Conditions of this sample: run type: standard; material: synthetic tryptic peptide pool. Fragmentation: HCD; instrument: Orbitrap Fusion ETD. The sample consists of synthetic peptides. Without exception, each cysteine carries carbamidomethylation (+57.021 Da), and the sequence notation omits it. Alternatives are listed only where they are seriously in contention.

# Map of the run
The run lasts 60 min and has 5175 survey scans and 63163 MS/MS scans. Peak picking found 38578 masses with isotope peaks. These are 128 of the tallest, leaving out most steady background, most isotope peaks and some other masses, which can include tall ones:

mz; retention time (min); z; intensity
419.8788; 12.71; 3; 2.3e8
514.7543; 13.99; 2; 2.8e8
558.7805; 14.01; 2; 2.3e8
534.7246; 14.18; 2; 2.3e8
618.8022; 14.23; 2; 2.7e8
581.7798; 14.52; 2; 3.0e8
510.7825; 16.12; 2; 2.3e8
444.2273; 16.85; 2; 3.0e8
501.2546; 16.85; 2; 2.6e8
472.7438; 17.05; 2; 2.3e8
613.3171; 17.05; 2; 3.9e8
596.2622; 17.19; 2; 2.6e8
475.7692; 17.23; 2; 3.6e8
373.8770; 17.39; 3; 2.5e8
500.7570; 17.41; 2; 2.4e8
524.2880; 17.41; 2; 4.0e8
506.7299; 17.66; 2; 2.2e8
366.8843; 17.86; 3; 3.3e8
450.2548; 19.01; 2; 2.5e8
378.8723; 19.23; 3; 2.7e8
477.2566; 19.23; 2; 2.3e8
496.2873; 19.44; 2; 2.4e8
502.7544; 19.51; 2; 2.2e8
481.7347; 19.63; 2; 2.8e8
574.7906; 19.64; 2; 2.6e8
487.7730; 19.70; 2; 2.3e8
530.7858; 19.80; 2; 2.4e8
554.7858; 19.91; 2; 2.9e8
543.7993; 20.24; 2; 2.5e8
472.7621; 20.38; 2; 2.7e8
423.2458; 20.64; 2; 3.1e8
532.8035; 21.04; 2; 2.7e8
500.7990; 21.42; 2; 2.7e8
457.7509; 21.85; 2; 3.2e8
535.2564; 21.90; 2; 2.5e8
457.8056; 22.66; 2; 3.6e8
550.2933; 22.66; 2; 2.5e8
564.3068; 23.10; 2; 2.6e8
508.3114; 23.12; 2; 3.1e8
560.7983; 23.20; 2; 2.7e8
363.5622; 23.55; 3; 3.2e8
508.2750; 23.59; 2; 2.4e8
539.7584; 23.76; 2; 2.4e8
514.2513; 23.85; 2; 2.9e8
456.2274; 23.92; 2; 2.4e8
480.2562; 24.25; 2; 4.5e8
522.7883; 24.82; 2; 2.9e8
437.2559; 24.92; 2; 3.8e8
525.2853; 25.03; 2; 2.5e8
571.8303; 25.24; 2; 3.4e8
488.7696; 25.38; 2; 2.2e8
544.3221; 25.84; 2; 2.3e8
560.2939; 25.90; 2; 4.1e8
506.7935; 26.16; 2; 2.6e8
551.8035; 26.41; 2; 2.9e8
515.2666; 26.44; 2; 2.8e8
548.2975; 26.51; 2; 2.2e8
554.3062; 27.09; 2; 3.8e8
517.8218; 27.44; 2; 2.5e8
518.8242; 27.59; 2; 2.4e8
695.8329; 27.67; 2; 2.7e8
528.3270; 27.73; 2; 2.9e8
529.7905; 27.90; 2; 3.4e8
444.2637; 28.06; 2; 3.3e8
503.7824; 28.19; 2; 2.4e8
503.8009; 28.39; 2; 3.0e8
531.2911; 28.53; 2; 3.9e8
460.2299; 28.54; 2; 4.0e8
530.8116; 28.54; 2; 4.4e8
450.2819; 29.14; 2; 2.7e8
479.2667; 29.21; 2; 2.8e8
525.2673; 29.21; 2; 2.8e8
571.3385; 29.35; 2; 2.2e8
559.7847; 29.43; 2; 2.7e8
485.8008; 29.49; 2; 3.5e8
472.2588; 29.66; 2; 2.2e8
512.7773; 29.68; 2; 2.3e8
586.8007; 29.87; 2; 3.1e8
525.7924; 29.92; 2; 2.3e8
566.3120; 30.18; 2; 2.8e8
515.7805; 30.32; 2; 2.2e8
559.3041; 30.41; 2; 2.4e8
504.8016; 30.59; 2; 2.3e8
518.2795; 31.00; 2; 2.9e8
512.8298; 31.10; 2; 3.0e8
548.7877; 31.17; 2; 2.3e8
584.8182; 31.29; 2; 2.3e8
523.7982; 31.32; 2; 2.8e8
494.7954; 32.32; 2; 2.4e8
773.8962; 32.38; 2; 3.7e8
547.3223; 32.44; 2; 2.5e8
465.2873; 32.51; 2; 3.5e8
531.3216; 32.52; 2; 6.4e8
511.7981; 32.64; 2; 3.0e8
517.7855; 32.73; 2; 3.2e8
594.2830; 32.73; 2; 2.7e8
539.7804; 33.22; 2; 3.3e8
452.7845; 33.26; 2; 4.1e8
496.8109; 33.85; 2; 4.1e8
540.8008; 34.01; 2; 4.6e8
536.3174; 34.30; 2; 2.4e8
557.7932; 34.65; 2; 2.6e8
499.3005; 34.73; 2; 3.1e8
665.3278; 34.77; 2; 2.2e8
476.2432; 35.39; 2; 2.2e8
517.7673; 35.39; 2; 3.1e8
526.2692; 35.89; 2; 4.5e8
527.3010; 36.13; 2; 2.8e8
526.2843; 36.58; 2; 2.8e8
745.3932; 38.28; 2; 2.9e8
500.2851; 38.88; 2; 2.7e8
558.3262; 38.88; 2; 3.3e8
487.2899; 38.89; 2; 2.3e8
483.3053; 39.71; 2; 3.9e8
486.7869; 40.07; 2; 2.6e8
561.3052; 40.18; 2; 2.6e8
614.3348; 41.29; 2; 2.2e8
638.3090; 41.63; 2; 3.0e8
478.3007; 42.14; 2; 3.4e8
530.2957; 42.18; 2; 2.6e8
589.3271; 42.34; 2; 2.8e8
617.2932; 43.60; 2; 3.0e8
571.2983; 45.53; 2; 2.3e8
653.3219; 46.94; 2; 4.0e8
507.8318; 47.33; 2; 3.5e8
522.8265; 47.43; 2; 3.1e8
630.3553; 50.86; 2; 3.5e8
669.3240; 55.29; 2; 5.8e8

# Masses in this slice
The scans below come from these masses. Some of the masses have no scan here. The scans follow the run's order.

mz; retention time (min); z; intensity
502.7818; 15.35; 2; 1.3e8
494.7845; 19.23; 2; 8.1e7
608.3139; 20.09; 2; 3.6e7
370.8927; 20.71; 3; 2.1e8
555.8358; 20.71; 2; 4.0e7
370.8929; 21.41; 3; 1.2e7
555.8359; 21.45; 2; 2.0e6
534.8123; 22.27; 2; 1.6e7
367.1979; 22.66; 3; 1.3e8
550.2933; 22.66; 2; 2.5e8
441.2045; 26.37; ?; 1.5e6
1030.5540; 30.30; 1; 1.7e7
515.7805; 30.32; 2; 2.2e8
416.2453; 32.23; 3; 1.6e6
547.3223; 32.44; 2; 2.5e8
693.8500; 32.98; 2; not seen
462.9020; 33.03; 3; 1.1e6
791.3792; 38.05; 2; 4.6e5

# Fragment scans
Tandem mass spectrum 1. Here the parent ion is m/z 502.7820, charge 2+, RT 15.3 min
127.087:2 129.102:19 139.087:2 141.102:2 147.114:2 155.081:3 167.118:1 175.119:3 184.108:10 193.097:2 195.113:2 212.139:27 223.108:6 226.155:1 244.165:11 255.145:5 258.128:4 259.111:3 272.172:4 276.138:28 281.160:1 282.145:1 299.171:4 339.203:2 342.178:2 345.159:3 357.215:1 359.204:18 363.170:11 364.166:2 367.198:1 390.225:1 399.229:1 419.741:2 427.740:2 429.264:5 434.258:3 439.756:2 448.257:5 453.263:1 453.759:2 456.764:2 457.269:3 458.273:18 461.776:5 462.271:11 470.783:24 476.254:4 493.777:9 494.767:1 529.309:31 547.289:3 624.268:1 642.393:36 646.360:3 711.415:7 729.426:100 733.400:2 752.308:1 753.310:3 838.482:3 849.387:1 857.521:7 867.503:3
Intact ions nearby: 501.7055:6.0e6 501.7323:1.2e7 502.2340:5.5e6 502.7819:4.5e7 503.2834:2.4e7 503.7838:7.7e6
Candidate: M(ox)KSLAVSPR
Match confidence: firm, 99%
Fragment assignments:
y1	175.119
y2	272.172
y3	359.204
y4	458.273
y5	529.309
y6	642.393
y7	729.426
y8	857.521
y8++	429.264
b2	276.138
b3	363.170
b4	476.254
b5	547.289
b6	646.360
b7++	367.198
y2-NH3	255.145
y3-NH3	342.178
y7-H2O	711.415
b2-CH4SO	212.139
b2-H2O	258.128
b2-NH3	259.111
b3-CH4SO	299.171
b3-H2O	345.159
a4	448.257
prec-CH4SO++	470.783
prec-H2O++	493.777

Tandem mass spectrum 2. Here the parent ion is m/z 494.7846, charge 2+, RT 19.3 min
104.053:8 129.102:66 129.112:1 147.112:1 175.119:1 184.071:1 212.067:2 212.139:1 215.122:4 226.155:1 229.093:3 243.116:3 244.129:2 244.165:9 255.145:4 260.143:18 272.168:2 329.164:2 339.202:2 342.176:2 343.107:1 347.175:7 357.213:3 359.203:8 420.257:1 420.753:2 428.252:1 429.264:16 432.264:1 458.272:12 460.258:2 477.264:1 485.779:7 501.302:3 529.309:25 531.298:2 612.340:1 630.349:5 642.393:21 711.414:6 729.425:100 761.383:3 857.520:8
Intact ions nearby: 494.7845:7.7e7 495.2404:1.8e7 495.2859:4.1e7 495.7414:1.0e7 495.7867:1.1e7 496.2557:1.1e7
Relative to scan 1, this peptide measures about 15.99 Da lighter. Shared peaks include that scan's y1, y3, y4, y5, y6, y7, y8 and y8++. Moved by the same mass: that scan's b2 to 260.143, b3 to 347.175, b4 to 460.258, b5 to 531.298.
Candidate: MKSLAVSPR
Match confidence: firm, 99%
Fragment assignments:
y1	175.119
y3	359.203
y4	458.272
y5	529.309
y6	642.393
y7	729.425
y8	857.520
y8++	429.264
b2	260.143
b3	347.175
b4	460.258
b5	531.298
y2-NH3	255.145
y3-NH3	342.176
y7-H2O	711.414
y8-H2O++	420.257
y8-NH3++	420.753
b2-NH3	243.116
b3-H2O	329.164
a4	432.264
prec-H2O++	485.779
imm. M	104.053
imm. R	129.112

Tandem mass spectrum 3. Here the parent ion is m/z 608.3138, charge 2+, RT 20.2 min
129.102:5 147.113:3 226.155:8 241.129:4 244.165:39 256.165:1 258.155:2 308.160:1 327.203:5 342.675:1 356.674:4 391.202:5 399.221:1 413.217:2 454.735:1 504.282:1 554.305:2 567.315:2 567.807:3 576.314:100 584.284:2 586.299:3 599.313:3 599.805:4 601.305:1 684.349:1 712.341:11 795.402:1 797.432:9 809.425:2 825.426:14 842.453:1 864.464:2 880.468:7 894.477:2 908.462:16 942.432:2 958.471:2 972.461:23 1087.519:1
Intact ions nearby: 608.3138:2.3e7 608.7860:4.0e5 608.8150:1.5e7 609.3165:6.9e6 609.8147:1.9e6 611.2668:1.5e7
Candidate: TRYYQIM(ox)PK
Match confidence: firm, 99%
Fragment assignments:
y1	147.113
y2	244.165
y3	391.202
y4	504.282
y6	795.402
y7	958.471
b2	258.155
b4	584.284
b5	712.341
b5++	356.674
b6	825.426
b6++	413.217
b7	972.461
y1-H2O	129.102
y2-H2O	226.155
y3-CH4SO	327.203
y5-NH3++	308.160
y7-CH4SO	894.477
b2-NH3	241.129
b7-CH4SO	908.462
a5	684.349
a6	797.432
prec-CH4SO++	576.314
prec-H2O++	599.313
prec-NH3++	599.805

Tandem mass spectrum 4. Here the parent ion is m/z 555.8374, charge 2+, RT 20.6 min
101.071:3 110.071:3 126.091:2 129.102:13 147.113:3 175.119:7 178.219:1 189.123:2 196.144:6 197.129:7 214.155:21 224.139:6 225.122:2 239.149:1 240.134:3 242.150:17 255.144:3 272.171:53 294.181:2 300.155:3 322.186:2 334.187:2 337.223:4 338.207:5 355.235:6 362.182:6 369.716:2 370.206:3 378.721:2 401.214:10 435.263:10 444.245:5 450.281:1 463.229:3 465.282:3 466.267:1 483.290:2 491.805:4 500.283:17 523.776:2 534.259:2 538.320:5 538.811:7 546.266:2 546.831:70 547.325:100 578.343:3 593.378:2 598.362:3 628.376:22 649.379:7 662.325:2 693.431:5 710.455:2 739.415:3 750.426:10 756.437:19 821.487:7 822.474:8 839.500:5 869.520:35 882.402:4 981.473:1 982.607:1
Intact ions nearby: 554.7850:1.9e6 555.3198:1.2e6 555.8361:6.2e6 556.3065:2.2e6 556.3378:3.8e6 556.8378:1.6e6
Candidate: QILQKVEPR
Match confidence: firm, 99%
Fragment assignments:
y1	175.119
y2	272.171
y3	401.214
y4	500.283
y5	628.376
y6	756.437
y6++	378.721
y7	869.520
y7++	435.263
y8	982.607
y8++	491.805
b2	242.150
b3	355.235
b4	483.290
b6	710.455
b7	839.500
y2-NH3	255.144
y6-NH3	739.415
y6-H2O++	369.716
y6-NH3++	370.206
b2-H2O	224.139
b2-NH3	225.122
b3-H2O	337.223
b3-NH3	338.207
b4-H2O	465.282
b4-NH3	466.267
b5-H2O	593.378
b6-NH3	693.431
b7-H2O	821.487
b7-NH3	822.474
a1	101.071
a2	214.155
prec-H2O++	546.831
prec-NH3++	547.325

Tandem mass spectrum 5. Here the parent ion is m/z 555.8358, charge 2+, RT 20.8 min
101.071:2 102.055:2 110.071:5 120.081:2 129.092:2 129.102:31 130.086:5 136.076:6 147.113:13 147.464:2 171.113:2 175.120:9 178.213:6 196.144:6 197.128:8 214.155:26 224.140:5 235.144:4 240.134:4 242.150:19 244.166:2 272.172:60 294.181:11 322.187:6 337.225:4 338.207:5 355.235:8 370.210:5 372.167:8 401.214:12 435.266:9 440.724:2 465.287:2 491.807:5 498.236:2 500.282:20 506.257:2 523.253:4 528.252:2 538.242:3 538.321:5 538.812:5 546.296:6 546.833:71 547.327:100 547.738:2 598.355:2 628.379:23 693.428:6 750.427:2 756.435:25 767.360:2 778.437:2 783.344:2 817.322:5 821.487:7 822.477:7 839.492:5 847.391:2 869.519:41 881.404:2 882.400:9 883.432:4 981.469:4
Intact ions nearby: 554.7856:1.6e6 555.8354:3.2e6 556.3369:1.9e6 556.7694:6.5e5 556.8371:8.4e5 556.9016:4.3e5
Same precursor as scan 4 and at about the same time. Shared peaks include scan 4's y2, y3, y4, y5, y6, y7, y7++ and y8++.
Candidate: QILQKVEPR
Match confidence: firm, 99%
Fragment assignments:
y1	175.120
y2	272.172
y3	401.214
y4	500.282
y5	628.379
y6	756.435
y7	869.519
y7++	435.266
y8++	491.807
b2	242.150
b3	355.235
b7	839.492
y6-NH3++	370.210
b2-H2O	224.140
b3-H2O	337.225
b3-NH3	338.207
b4-H2O	465.287
b6-NH3	693.428
b7-H2O	821.487
b7-NH3	822.477
a1	101.071
a2	214.155
prec-H2O++	546.833
prec-NH3++	547.327
imm. E	102.055

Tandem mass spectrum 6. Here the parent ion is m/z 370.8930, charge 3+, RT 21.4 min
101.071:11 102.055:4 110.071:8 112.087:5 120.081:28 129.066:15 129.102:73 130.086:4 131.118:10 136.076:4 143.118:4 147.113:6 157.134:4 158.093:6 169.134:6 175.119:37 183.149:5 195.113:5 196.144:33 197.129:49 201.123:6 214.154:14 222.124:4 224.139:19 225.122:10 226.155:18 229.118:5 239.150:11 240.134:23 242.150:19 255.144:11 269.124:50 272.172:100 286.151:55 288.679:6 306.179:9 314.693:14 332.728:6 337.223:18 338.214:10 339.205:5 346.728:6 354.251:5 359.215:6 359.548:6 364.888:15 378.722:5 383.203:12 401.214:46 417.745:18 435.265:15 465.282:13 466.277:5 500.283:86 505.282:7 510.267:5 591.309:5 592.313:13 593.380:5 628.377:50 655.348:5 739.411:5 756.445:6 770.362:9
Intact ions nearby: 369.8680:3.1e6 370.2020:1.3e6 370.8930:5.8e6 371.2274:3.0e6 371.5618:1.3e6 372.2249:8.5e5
The same neutral mass as scan 5, at another charge. Shared peaks include that scan's b2, y1, y2, y3, y4, y5 and y7++.
Candidate: QILQKVEPR
Match confidence: firm, 99%
Fragment assignments:
y1	175.119
y2	272.172
y3	401.214
y4	500.283
y5	628.377
y5++	314.693
y6++	378.722
y7++	435.265
b2	242.150
y1-NH3	158.093
y2-NH3	255.144
y3-H2O	383.203
y5-NH3++	306.179
y6-NH3	739.411
b2-H2O	224.139
b2-NH3	225.122
b3-H2O	337.223
b4-H2O	465.282
b5-H2O	593.380
b6-H2O++	346.728
a1	101.071
a2	214.154
prec-H2O+++	364.888
internal VE-CO	201.123
internal VE	229.118
imm. E	102.055
imm. R-NH3	112.087

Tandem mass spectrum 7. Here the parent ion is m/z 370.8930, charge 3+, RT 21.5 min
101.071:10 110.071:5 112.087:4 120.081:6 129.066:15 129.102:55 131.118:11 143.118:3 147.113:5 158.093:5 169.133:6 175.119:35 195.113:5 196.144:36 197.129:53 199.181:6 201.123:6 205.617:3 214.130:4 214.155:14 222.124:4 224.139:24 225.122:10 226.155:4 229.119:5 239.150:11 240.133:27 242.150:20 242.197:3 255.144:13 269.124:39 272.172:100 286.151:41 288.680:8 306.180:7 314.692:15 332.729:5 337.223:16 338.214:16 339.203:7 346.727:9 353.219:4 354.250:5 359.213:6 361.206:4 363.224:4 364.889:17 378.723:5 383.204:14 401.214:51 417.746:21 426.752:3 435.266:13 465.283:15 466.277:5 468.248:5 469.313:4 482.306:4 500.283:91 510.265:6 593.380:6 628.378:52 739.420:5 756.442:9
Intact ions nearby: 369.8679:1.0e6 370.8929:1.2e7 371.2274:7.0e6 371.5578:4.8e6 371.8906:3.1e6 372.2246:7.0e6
Same precursor as scan 6 and at about the same time. Recurring here: scan 6's y1, y2, y3, y4, y5, y5++, y6++ and y7++.
Candidate: QILQKVEPR
Match confidence: firm, 99%
Fragment assignments:
y1	175.119
y2	272.172
y3	401.214
y4	500.283
y5	628.378
y5++	314.692
y6	756.442
y6++	378.723
y7++	435.266
b2	242.150
y1-NH3	158.093
y2-NH3	255.144
y3-H2O	383.204
y5-NH3++	306.180
y7-NH3++	426.752
b2-H2O	224.139
b2-NH3	225.122
b3-H2O	337.223
b4-H2O	465.283
b5-H2O	593.380
b6-H2O++	346.727
a1	101.071
a2	214.155
prec-H2O+++	364.889
internal VE-CO	201.123
internal VE	229.119
internal LQKV	469.313
imm. R-NH3	112.087

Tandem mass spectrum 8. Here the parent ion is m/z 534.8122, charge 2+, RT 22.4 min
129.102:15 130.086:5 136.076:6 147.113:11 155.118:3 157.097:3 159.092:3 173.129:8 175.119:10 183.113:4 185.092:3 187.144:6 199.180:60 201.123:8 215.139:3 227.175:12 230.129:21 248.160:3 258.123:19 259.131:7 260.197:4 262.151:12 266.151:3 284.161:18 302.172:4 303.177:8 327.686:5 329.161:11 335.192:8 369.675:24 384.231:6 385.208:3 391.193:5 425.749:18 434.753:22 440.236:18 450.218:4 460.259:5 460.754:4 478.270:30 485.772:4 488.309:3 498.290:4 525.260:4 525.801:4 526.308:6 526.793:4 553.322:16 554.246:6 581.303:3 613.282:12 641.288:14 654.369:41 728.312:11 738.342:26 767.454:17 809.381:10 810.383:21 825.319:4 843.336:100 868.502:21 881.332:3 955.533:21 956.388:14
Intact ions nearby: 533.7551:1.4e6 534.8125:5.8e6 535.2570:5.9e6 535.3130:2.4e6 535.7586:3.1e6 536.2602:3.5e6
Candidate: ISTLTLHQR
Match confidence: firm, 99%
Fragment assignments:
y1	175.119
y2	303.177
y3	440.236
y4	553.322
y5	654.369
y5++	327.686
y6	767.454
y6++	384.231
y7	868.502
y7++	434.753
y8	955.533
y8++	478.270
b2	201.123
b3	302.172
y7-H2O++	425.749
b2-H2O	183.113
b3-H2O	284.161
b5-H2O	498.290
a2	173.129
prec-H2O++	525.801
Looks chimeric with: LIDDYDSTK, 2+, precursor 535.26. Ions: y1 147.113, b2 227.175, y2 248.160, y3 335.192, y4 450.218, y5 613.282, y6 728.312, y7 843.336

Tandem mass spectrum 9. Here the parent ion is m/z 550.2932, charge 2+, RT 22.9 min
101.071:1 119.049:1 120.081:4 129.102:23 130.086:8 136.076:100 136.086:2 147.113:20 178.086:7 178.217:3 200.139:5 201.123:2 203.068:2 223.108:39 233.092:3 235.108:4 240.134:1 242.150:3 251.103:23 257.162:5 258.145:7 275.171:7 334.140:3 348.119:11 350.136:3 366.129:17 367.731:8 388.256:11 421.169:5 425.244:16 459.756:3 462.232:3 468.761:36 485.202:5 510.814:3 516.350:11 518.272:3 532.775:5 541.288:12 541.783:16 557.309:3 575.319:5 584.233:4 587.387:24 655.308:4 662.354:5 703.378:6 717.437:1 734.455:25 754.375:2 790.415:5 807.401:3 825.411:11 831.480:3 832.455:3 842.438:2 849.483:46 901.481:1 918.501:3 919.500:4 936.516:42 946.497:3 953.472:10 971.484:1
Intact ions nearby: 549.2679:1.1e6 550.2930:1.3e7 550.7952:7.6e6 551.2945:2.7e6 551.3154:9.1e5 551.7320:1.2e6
Candidate: YSDFAKLQK
Match confidence: firm, 99%
Fragment assignments:
y1	147.113
y2	275.171
y3	388.256
y4	516.350
y5	587.387
y6	734.455
y6++	367.731
y7	849.483
y7++	425.244
y8	936.516
y8++	468.761
b2	251.103
b3	366.129
b5	584.233
b7	825.411
b8	953.472
y1-H2O	129.102
y1-NH3	130.086
y2-H2O	257.162
y2-NH3	258.145
y7-NH3	832.455
y8-H2O	918.501
y8-H2O++	459.756
b2-H2O	233.092
b3-H2O	348.119
b7-H2O	807.401
a2	223.108
prec-H2O++	541.288
prec-NH3++	541.783
internal AK	200.139
internal SD	203.068
internal LQ	242.150
internal DFA	334.140
internal SDF	350.136
internal SDFA	421.169
internal DFAK	462.232
imm. Q	101.071
imm. F	120.081
imm. Y	136.076

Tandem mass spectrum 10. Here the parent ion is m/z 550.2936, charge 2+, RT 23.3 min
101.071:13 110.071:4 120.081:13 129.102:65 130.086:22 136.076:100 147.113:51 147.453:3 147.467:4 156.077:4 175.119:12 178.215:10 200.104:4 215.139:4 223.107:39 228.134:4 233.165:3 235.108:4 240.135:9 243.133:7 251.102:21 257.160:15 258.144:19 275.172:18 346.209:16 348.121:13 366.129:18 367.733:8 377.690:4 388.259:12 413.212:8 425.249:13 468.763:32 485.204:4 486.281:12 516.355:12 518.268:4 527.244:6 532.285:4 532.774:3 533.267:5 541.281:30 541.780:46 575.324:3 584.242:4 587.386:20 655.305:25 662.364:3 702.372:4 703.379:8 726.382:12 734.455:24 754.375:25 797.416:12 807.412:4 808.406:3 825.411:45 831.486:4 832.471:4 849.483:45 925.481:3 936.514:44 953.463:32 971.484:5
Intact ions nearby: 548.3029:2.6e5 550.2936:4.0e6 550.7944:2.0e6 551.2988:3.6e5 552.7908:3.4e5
Same precursor as scan 9 and at about the same time. The peaks in common include scan 9's y4, y5, y6, y6++, y7, y7++, y8 and y8++.
Candidate: YSDFAKLQK
Match confidence: firm, 99%
Fragment assignments:
y1	147.113
y2	275.172
y3	388.259
y4	516.355
y5	587.386
y6	734.455
y6++	367.733
y7	849.483
y7++	425.249
y8	936.514
y8++	468.763
b2	251.102
b3	366.129
b5	584.242
b7	825.411
b7++	413.212
b8	953.463
y1-H2O	129.102
y1-NH3	130.086
y2-H2O	257.160
y2-NH3	258.144
y7-H2O	831.486
y7-NH3	832.471
b3-H2O	348.121
b7-H2O	807.412
b7-NH3	808.406
a2	223.107
a7	797.416
a8	925.481
prec-H2O++	541.281
prec-NH3++	541.780
imm. Q	101.071
imm. F	120.081
imm. Y	136.076

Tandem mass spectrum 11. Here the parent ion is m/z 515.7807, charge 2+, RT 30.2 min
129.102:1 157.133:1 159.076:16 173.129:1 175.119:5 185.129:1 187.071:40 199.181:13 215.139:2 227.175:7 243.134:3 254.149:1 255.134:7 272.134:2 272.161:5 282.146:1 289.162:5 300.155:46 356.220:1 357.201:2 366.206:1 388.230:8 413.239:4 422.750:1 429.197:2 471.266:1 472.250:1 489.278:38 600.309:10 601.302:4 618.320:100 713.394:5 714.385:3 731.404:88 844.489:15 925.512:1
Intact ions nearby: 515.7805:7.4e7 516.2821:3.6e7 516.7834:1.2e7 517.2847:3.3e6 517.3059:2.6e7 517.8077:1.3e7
Candidate: DALLETVNR
Match confidence: firm, 99%
Fragment assignments:
y1	175.119
y2	289.162
y3	388.230
y4	489.278
y5	618.320
y6	731.404
y6++	366.206
y7	844.489
y7++	422.750
b2	187.071
b3	300.155
b4	413.239
y2-NH3	272.134
y4-H2O	471.266
y4-NH3	472.250
y5-H2O	600.309
y6-H2O	713.394
y6-NH3	714.385
y6-H2O++	357.201
b3-H2O	282.146
a2	159.076
a3	272.161
internal AL-CO	157.133
internal AL	185.129
internal LL-CO	199.181
internal LE-CO	215.139
internal LL	227.175
internal LE	243.134
internal LLE	356.220
y5-H2O isotope	601.302

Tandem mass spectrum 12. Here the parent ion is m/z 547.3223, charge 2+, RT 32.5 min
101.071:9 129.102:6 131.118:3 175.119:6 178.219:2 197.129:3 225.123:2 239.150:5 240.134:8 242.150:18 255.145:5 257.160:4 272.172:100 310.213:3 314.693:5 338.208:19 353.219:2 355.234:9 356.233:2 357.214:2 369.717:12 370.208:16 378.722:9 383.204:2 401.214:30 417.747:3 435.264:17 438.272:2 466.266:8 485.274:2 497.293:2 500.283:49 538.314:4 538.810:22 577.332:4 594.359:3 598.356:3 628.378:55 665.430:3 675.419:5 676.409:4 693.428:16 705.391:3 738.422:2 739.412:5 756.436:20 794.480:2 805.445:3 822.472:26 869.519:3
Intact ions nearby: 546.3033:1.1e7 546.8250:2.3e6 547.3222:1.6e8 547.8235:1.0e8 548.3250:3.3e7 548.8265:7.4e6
Against scan 5, the neutral mass is about 17.03 Da lighter. The peaks in common include scan 5's y1, y2, y3, y4, y5, y6, y7 and y7++. Moved by the same mass: that scan's b2 to 225.123, b3 to 338.208, b7 to 822.472.
Candidate: (pyro)-QILQKVEPR
Match confidence: firm, 99%
Fragment assignments:
y1	175.119
y2	272.172
y3	401.214
y4	500.283
y5	628.378
y5++	314.693
y6	756.436
y6++	378.722
y7	869.519
y7++	435.264
b2	225.123
b3	338.208
b4	466.266
b5	594.359
b6	693.428
b7	822.472
y2-NH3	255.145
y3-H2O	383.204
y6-H2O	738.422
y6-NH3	739.412
y6-H2O++	369.717
y6-NH3++	370.208
b5-NH3	577.332
b6-H2O	675.419
b6-NH3	676.409
b7-NH3	805.445
a2	197.129
a3	310.213
a4	438.272
a6	665.430
a7	794.480
prec-H2O++	538.314
prec-NH3++	538.810
internal LQ	242.150
internal QK	257.160
internal ILQ	355.234
internal QKV	356.233
internal KVE	357.214
internal QKVE	485.274
imm. Q	101.071

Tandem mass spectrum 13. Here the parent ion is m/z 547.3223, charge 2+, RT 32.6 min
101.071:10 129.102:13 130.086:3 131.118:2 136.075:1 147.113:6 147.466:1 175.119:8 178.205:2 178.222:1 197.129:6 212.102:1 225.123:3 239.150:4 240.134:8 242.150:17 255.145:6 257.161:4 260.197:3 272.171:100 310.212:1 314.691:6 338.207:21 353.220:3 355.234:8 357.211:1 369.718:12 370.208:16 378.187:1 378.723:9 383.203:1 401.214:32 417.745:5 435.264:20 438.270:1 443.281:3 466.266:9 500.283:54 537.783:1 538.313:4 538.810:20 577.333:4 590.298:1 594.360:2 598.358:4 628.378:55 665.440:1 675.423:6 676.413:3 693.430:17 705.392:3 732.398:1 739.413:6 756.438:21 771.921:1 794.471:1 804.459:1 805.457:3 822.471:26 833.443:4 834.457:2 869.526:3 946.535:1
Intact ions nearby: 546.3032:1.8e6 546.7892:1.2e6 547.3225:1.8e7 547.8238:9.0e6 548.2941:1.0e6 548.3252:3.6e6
Same precursor as scan 12 and at about the same time. Recurring here: that scan's y3, y4, y5, y5++, y6, y6++, y7 and y7++.
Candidate: (pyro)-QILQKVEPR
Match confidence: firm, 99%
Fragment assignments:
y1	175.119
y2	272.171
y3	401.214
y4	500.283
y5	628.378
y5++	314.691
y6	756.438
y6++	378.723
y7	869.526
y7++	435.264
b2	225.123
b3	338.207
b4	466.266
b5	594.360
b6	693.430
b7	822.471
y2-NH3	255.145
y3-H2O	383.203
y6-NH3	739.413
y6-H2O++	369.718
y6-NH3++	370.208
b5-NH3	577.333
b6-H2O	675.423
b7-H2O	804.459
a2	197.129
a3	310.212
a4	438.270
a6	665.440
a7	794.471
prec-H2O++	538.313
prec-NH3++	538.810
internal LQ	242.150
internal QK	257.161
internal ILQ	355.234
internal KVE	357.211
imm. Q	101.071

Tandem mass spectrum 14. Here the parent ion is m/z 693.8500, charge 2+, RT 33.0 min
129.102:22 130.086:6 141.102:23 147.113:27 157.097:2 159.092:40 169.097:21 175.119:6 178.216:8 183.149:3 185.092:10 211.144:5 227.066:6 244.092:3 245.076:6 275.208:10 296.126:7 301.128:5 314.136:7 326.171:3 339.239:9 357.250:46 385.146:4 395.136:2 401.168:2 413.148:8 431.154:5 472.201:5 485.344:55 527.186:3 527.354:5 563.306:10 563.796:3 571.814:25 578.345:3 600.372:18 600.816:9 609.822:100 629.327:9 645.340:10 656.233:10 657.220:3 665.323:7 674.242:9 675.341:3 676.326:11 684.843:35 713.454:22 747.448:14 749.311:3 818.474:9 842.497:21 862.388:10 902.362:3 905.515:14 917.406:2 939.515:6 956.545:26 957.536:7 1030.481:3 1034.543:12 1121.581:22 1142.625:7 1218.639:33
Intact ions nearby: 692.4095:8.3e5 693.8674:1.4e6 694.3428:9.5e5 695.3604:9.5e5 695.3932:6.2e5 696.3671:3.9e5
Candidate: EDWNEIDPIKK
Match confidence: firm, 99%
Fragment assignments:
y1	147.113
y2	275.208
y4	485.344
y5	600.372
y6	713.454
y7	842.497
y8	956.545
y9	1142.625
y9++	571.814
y10++	629.327
b2	245.076
b3	431.154
b5	674.242
y1-H2O	129.102
y1-NH3	130.086
y8-NH3	939.515
y9-NH3++	563.306
b2-H2O	227.066
b3-H2O	413.148
b4-H2O	527.186
b5-H2O	656.233
b5-NH3	657.220
prec-H2O++	684.843
internal PI-CO	183.149
internal PI	211.144
internal NE	244.092
internal WN	301.128
internal IDP	326.171
internal PIK	339.239
internal NEID	472.201
imm. W	159.092
y8 isotope	957.536

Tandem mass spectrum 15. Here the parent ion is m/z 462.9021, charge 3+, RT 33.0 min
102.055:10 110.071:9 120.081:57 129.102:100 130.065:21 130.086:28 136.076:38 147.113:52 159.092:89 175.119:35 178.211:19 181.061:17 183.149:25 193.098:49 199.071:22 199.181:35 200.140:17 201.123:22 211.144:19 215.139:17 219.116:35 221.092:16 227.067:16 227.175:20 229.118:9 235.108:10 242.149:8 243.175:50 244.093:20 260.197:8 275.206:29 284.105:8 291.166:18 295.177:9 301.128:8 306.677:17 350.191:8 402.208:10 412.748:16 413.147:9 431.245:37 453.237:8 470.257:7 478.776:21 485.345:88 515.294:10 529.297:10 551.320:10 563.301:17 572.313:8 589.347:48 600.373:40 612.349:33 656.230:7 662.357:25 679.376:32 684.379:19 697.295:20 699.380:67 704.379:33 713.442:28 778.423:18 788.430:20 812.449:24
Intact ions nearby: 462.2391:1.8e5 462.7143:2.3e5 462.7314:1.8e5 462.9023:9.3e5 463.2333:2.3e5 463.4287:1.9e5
Same neutral mass as scan 14, in a different charge state and at about the same time. The peaks in common include that scan's y1, y2, y4 and y5.
Candidate: EDWNEIDPIKK
Match confidence: firm, 99%
Fragment assignments:
y1	147.113
y2	275.206
y4	485.345
y4++	243.175
y5	600.373
y8++	478.776
y1-H2O	129.102
y1-NH3	130.086
y7-H2O++	412.748
y8-NH3++	470.257
y9-NH3++	563.301
b2-H2O	227.067
b3-H2O	413.147
b5-H2O	656.230
a1	102.055
imm. W	159.092

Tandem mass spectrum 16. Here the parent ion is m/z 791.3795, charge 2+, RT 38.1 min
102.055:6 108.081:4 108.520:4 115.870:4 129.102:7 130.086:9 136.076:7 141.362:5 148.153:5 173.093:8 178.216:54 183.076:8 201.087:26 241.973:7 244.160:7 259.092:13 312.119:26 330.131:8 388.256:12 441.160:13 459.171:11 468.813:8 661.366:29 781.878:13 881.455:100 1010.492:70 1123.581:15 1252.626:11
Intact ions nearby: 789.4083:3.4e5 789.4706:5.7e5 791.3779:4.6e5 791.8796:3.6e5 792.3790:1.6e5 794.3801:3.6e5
Candidate: EAEELEGYCIQLK
Match confidence: firm, 99%
Fragment assignments:
y3	388.256
y5	661.366
y7	881.455
y8	1010.492
y9	1123.581
y10	1252.626
b2	201.087
b3	330.131
b4	459.171
y1-H2O	129.102
y1-NH3	130.086
b2-H2O	183.076
b3-H2O	312.119
b4-H2O	441.160
a1	102.055
a2	173.093
internal EE	259.092
imm. Y	136.076

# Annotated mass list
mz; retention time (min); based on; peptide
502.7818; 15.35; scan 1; M(ox)KSLAVSPR
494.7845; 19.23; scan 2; MKSLAVSPR
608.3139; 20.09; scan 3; TRYYQIM(ox)PK
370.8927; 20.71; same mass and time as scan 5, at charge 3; QILQKVEPR
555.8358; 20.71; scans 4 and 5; QILQKVEPR
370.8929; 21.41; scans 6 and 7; QILQKVEPR
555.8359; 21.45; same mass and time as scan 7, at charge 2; QILQKVEPR
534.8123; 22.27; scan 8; ISTLTLHQR
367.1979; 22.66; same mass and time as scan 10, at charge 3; YSDFAKLQK
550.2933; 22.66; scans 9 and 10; YSDFAKLQK
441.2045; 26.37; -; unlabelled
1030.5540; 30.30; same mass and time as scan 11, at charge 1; DALLETVNR
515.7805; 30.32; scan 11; DALLETVNR
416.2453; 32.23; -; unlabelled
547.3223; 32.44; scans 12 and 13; (pyro)-QILQKVEPR
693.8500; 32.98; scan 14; EDWNEIDPIKK
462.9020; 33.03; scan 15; EDWNEIDPIKK
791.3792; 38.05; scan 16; EAEELEGYCIQLK